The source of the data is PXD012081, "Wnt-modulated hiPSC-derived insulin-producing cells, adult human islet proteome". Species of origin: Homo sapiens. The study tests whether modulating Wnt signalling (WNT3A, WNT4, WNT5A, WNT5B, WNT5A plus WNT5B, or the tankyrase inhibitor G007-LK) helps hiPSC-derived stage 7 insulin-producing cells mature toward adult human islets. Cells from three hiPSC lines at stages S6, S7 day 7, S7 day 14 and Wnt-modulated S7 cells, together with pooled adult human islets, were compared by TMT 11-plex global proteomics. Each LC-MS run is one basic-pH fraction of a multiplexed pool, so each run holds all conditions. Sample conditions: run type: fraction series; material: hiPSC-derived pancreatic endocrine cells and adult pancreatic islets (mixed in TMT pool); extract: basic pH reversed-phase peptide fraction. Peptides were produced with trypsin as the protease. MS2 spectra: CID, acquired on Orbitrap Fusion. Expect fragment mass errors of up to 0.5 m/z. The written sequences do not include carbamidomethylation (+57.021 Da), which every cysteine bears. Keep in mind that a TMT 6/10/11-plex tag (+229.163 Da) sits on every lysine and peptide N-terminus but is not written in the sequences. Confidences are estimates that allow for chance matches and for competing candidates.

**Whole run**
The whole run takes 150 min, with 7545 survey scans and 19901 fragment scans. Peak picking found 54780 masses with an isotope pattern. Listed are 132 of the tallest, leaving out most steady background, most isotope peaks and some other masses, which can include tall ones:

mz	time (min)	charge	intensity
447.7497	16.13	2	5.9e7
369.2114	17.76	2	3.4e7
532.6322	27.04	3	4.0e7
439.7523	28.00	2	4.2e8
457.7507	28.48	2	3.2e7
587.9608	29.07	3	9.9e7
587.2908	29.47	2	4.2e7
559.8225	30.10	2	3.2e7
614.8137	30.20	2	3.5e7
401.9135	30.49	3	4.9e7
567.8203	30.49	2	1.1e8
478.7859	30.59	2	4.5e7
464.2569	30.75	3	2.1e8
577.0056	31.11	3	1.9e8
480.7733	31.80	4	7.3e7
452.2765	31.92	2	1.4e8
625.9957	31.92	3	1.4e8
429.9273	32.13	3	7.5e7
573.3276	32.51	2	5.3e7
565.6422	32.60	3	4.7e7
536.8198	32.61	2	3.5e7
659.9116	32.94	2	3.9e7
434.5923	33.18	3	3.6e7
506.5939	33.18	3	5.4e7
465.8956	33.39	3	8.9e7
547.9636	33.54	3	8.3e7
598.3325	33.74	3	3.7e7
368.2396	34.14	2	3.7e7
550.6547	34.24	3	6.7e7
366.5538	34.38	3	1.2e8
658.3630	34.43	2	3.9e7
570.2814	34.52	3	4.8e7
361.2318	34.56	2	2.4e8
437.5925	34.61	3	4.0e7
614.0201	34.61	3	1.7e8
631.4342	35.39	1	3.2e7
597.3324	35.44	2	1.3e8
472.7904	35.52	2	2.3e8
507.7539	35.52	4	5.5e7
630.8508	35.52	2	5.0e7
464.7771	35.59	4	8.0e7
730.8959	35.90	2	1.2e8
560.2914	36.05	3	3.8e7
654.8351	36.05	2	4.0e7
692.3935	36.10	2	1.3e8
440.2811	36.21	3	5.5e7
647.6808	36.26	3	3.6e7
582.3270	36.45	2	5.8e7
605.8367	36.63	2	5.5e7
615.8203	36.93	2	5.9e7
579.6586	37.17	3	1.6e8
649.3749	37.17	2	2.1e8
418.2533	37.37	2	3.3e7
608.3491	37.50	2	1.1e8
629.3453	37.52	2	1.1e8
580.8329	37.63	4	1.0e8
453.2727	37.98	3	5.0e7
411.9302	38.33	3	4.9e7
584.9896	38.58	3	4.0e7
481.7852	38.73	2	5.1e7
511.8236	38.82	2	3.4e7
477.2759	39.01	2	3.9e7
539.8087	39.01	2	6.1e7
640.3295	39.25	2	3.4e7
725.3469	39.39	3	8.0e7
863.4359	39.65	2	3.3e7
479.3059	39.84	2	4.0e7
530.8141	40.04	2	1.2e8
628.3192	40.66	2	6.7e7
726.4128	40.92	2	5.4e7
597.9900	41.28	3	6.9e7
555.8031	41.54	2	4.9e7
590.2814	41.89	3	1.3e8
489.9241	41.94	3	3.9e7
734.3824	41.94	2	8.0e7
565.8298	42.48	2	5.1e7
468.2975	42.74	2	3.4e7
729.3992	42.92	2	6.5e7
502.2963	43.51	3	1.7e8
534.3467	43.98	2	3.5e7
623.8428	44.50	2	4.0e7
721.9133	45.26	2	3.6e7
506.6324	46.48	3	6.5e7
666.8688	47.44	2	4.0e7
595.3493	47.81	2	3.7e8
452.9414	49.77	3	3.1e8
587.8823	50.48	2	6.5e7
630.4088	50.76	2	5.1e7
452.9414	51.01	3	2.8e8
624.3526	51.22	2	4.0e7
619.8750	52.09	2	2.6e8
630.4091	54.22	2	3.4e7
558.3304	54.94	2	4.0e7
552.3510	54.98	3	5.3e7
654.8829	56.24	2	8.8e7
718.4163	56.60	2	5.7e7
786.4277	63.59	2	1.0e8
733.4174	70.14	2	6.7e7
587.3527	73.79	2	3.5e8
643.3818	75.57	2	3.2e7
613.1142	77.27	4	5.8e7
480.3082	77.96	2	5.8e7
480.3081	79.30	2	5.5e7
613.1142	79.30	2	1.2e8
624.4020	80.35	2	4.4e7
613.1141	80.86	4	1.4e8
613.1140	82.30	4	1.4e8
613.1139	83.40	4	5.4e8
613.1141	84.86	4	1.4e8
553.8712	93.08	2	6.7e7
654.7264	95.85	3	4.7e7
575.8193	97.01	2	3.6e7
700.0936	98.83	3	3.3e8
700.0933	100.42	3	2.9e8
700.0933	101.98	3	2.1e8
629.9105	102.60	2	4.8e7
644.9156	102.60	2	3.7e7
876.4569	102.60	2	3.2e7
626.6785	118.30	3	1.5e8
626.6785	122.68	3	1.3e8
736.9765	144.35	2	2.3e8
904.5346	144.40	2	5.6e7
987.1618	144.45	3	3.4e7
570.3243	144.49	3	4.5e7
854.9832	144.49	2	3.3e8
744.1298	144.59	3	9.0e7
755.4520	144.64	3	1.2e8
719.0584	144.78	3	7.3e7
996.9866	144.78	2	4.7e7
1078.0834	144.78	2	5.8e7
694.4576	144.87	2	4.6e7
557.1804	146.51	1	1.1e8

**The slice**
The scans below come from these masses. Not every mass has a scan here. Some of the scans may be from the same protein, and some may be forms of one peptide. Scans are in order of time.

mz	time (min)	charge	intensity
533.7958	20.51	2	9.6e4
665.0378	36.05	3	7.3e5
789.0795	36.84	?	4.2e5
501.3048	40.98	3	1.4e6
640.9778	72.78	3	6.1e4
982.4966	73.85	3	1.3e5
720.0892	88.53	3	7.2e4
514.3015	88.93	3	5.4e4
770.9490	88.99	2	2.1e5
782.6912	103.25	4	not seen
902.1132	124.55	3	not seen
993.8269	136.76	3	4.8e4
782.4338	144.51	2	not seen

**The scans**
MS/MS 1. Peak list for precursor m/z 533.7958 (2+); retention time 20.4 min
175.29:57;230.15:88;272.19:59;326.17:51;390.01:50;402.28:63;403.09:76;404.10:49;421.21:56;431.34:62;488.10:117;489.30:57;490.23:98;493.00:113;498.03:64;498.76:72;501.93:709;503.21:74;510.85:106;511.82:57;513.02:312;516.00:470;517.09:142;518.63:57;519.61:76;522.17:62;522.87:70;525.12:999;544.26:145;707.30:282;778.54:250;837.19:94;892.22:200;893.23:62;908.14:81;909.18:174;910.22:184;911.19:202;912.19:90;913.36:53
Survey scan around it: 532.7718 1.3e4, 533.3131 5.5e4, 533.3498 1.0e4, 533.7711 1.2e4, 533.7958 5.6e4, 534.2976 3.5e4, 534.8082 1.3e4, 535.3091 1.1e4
Leading candidate: GSGLYANR - near certain, 98%
Protein: P2X purinoceptor 3 (P2RX3, P56373)
Fragment ions:
y1 175.29
y2-NH3 272.19
a3 403.09
b3 431.34
parent-H2O 2+ 525.12
b4 544.26
b5 707.30
b6 778.54
b7 892.22
b7 isotope 893.23

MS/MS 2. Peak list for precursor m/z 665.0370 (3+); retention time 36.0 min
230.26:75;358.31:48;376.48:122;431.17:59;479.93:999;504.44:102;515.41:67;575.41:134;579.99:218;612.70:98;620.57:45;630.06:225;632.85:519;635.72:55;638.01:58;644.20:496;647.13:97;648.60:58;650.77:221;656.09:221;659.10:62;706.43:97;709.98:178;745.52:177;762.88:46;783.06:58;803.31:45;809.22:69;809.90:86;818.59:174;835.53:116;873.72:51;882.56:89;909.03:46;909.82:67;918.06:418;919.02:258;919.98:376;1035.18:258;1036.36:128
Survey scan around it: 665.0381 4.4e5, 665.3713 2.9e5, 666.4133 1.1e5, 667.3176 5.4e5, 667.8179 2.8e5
Leading candidate: QAKGDAEEMAQK - near certain, 99%
Protein: Band 4.1-like protein 2 (EPB41L2, O43491)
Fragment ions:
y1 376.48
b5 2+ 479.93
y2 504.44
b6 2+ 515.41
y3 575.41
b7 2+ 579.99
b8 2+ 644.20
parent-H2O 3+ 659.10
y4 706.43
b9 2+ 709.98
b10 2+ 745.52
y10 2+ 783.06
y11 2+ 818.59
y5 835.53

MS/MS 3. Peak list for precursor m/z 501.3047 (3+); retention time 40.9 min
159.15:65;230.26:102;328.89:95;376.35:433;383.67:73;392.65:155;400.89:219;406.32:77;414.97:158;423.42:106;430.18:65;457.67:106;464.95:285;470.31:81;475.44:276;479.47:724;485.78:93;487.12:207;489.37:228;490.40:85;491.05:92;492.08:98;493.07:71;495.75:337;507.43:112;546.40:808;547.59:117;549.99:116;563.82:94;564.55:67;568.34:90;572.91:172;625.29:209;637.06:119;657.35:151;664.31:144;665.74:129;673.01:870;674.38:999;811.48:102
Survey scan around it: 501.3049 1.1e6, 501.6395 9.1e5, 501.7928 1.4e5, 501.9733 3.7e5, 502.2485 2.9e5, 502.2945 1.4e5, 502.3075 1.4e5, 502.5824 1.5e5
Leading candidate: RAQGWQGLK - near certain, 99%
Protein: Peptidyl-prolyl cis-trans isomerase D (PPID, Q08752)
Fragment ions:
immonium W 159.15
y1 376.35
b5 2+ 414.97
y2 489.37
y2 isotope 490.40
parent-H2O 3+ 495.75
b7 2+ 507.43
y3 546.40
y3 isotope 547.59
b8 2+ 563.82
b3-NH3 568.34
y4 674.38

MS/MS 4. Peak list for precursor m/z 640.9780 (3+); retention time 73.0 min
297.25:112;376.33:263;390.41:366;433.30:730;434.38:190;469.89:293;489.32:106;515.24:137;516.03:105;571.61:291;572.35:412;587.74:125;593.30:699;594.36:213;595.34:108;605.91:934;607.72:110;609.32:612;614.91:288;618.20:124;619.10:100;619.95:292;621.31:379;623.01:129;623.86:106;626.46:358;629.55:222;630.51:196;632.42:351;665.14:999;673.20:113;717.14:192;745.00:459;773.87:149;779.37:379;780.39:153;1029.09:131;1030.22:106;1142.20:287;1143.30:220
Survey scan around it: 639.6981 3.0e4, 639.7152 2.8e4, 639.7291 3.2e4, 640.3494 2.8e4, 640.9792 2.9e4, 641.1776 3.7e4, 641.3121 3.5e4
Leading candidate: TQSCCYLWCGK - near certain, 99%
Protein: Villin-1 (VIL1, P09327)
Fragment ions:
y3 2+ 297.25
y1 376.33
y4 2+ 390.41
y2 433.30
y2 isotope 434.38
b6 2+ 515.24
b7 2+ 571.61
y3 593.30
y3 isotope 594.36
b8 2+ 665.14
b9 2+ 745.00
y4 779.37
y4 isotope 780.39

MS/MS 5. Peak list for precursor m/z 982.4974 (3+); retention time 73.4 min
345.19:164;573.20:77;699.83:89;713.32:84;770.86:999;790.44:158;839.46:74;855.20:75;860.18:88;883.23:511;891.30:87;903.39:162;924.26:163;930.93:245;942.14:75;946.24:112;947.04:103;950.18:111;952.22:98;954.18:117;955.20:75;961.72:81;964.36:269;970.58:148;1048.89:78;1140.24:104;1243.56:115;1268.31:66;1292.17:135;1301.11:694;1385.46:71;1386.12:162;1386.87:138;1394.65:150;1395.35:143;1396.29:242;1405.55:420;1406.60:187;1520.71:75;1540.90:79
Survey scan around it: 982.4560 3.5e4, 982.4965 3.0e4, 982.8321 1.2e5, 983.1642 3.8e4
Leading candidate: DCQLNAHKDHQYQFLEDAVR - near certain, 99%
Protein: Transcription intermediary factor 1-beta (TRIM28, Q13263)
Fragment ions:
y3 or b1 345.19
b13 3+ 699.83
b8 2+ 713.32
b9 2+ 770.86
b10 2+ 839.46
b5 860.18
b11 2+ or a6 903.39
b13 2+ 1048.89
b16 2+ 1243.56
y10 1268.31
b17-H2O 2+ or y19-H2O 2+ 1292.17
y19 2+ or b17 2+ 1301.11
b19 2+ 1386.12
y11 1405.55
y11 isotope 1406.60
y12 1520.71
b9 1540.90

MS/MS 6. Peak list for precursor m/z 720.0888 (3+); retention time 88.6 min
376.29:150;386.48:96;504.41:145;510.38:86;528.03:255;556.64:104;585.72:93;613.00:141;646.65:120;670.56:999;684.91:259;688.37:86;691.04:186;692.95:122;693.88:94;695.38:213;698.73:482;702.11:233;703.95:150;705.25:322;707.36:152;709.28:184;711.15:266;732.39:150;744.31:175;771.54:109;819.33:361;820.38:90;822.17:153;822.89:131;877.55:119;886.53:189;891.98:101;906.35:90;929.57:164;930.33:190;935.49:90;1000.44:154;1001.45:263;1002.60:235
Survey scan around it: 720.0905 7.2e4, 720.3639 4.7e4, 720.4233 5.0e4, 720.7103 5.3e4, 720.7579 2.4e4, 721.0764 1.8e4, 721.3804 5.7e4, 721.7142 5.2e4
Leading candidate: LAKPGEGLDSPMGAK - near certain, 99%
Protein: SH3 and multiple ankyrin repeat domains protein 2 (SHANK2, Q9UPX8)
Fragment ions:
y1 376.29
b3 2+ or a2 386.48
y3 504.41
b6 2+ 528.03
b7 2+ 556.64
b8 2+ 613.00
b9 2+ 670.56
y5 732.39
b3 771.54
y6 819.33
y6 isotope 820.38
b14 2+ 891.98

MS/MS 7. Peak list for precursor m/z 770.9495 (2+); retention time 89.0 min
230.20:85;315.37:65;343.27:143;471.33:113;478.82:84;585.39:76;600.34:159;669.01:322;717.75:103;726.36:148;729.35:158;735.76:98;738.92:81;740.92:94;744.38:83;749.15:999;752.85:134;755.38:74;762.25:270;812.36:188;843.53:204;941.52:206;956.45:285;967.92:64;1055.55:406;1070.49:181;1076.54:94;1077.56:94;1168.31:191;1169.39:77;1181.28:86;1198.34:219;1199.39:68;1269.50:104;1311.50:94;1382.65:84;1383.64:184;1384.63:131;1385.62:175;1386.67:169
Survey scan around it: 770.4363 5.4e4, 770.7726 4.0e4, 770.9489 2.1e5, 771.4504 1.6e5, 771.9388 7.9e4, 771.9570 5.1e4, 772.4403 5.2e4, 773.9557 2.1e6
Leading candidate: LQEENLVITPR - near certain, 99%
Protein: Villin-1 (VIL1, P09327)
Fragment ions:
a1 315.37
b1 343.27
b2 471.33
y5 585.39
b3 600.34
b4 729.35
parent-H2O 2+ 762.25
y7 812.36
b5 843.53
y8 941.52
b6 956.45
b7 1055.55
y9 1070.49
b9 1269.50

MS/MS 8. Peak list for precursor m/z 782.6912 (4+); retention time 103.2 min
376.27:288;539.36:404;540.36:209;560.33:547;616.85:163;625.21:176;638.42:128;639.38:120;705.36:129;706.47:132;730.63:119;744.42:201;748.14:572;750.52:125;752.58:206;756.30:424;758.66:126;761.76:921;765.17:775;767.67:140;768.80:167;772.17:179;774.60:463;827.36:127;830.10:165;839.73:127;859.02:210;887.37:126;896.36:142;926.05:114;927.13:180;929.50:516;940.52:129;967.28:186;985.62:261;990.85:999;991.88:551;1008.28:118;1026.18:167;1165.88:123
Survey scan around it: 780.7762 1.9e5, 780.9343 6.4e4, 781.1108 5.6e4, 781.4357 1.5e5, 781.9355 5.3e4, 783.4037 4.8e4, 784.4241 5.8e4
Leading candidate: IVAERPGTNSTGPAPMAPPRAPGPLSK - near certain, 98%
Protein: Transcription intermediary factor 1-beta (TRIM28, Q13263)
Fragment ions:
y1 376.27
y5 730.63
b20 3+ 744.42
y13 2+ 774.60
y6 827.36
b15 2+ 839.73
y16 2+ 887.37
y26 3+ 929.50
b17 2+ 940.52
y22 2+ 1165.88

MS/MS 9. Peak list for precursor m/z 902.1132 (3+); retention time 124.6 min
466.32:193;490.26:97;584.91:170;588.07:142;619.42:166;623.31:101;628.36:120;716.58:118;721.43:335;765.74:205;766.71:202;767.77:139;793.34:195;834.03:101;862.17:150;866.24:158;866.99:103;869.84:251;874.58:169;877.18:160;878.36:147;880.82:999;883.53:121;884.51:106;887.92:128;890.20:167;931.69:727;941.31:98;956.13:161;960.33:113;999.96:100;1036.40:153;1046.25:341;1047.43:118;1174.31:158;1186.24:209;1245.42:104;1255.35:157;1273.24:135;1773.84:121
Leading candidate: TTFDVYTESWAQDPSQENK - near certain, 99%
Protein: Bile salt-activated lipase (CEL, P19835)
Fragment ions:
y6 2+ 466.32
y2 490.26
y9 2+ 623.31
b9-H2O 2+ 628.36
y10 2+ 716.58
b10-H2O 2+ 721.43
b11 2+ 765.74
b5 793.34
y5 834.03
y13 2+ 874.58
y6 931.69
b6 or y14 2+ 956.13
y7 1046.25
y7 isotope 1047.43
y8 1174.31
b8 1186.24
y9 1245.42
b9-H2O 1255.35
b9 1273.24

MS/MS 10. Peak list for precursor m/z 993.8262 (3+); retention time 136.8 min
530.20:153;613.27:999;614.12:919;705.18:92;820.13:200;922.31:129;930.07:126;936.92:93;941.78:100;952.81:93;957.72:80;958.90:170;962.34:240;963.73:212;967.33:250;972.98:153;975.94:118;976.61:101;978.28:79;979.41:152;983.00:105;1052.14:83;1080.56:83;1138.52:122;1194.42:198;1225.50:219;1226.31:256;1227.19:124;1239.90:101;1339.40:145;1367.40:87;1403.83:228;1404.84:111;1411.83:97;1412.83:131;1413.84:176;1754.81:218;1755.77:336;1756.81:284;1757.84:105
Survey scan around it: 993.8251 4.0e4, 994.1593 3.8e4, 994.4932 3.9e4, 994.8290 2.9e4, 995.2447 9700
Leading candidate: CLSDDMTLSNLCDPQLKPEER - very likely, 90%
Protein: Thrombospondin type-1 domain-containing protein 4 (THSD4, Q6ZMP0)
Fragment ions:
y4 530.20
y8 2+ 613.27
b4 705.18
b5 or b12 2+ 820.13
b7 1052.14
y16 2+ 1080.56
y17 2+ 1138.52
y8 or b17 2+ 1225.50
b13 1754.81

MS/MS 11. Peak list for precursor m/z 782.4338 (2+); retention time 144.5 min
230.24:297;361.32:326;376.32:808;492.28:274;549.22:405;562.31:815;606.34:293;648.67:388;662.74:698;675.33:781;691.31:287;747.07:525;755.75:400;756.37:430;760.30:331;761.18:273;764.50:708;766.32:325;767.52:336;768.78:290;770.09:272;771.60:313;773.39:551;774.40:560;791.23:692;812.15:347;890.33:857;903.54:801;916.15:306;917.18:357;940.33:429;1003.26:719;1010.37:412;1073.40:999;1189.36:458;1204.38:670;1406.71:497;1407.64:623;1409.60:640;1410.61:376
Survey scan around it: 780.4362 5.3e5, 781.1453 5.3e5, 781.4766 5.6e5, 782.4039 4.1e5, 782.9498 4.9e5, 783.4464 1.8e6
Leading candidate: IGWVCDLDK - toss-up, 55%
Protein: P2X purinoceptor 3 (P2RX3, P56373), if the peptide is right
Fragment ions:
y1 376.32
parent-H2O 2+ 773.39
b7 1073.40

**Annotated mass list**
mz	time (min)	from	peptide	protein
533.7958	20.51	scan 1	GSGLYANR	P2RX3
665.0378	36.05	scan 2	QAKGDAEEMAQK	EPB41L2
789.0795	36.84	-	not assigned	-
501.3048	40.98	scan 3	RAQGWQGLK	PPID
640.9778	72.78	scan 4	TQSCCYLWCGK	VIL1
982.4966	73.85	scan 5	DCQLNAHKDHQYQFLEDAVR	TRIM28
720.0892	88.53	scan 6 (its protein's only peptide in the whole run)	LAKPGEGLDSPMGAK	SHANK2 (rests on one peptide)
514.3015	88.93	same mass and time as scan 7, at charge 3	LQEENLVITPR	VIL1
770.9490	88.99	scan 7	LQEENLVITPR	VIL1
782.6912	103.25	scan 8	IVAERPGTNSTGPAPMAPPRAPGPLSK	TRIM28
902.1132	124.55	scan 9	TTFDVYTESWAQDPSQENK	CEL
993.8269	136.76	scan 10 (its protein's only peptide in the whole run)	CLSDDMTLSNLCDPQLKPEER	THSD4 (rests on one peptide)
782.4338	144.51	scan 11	IGWVCDLDK (uncertain)	P2RX3, if the peptide is right

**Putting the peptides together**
- Scans 4 and 7: 2 peptides of Villin-1 (VIL1, P09327). These scans cover residues 550-560 and 610-620 of its 827 residues.
- Scans 5 and 8: 2 peptides of Transcription intermediary factor 1-beta (TRIM28, Q13263). These scans cover residues 231-250 and 408-434 of its 835 residues.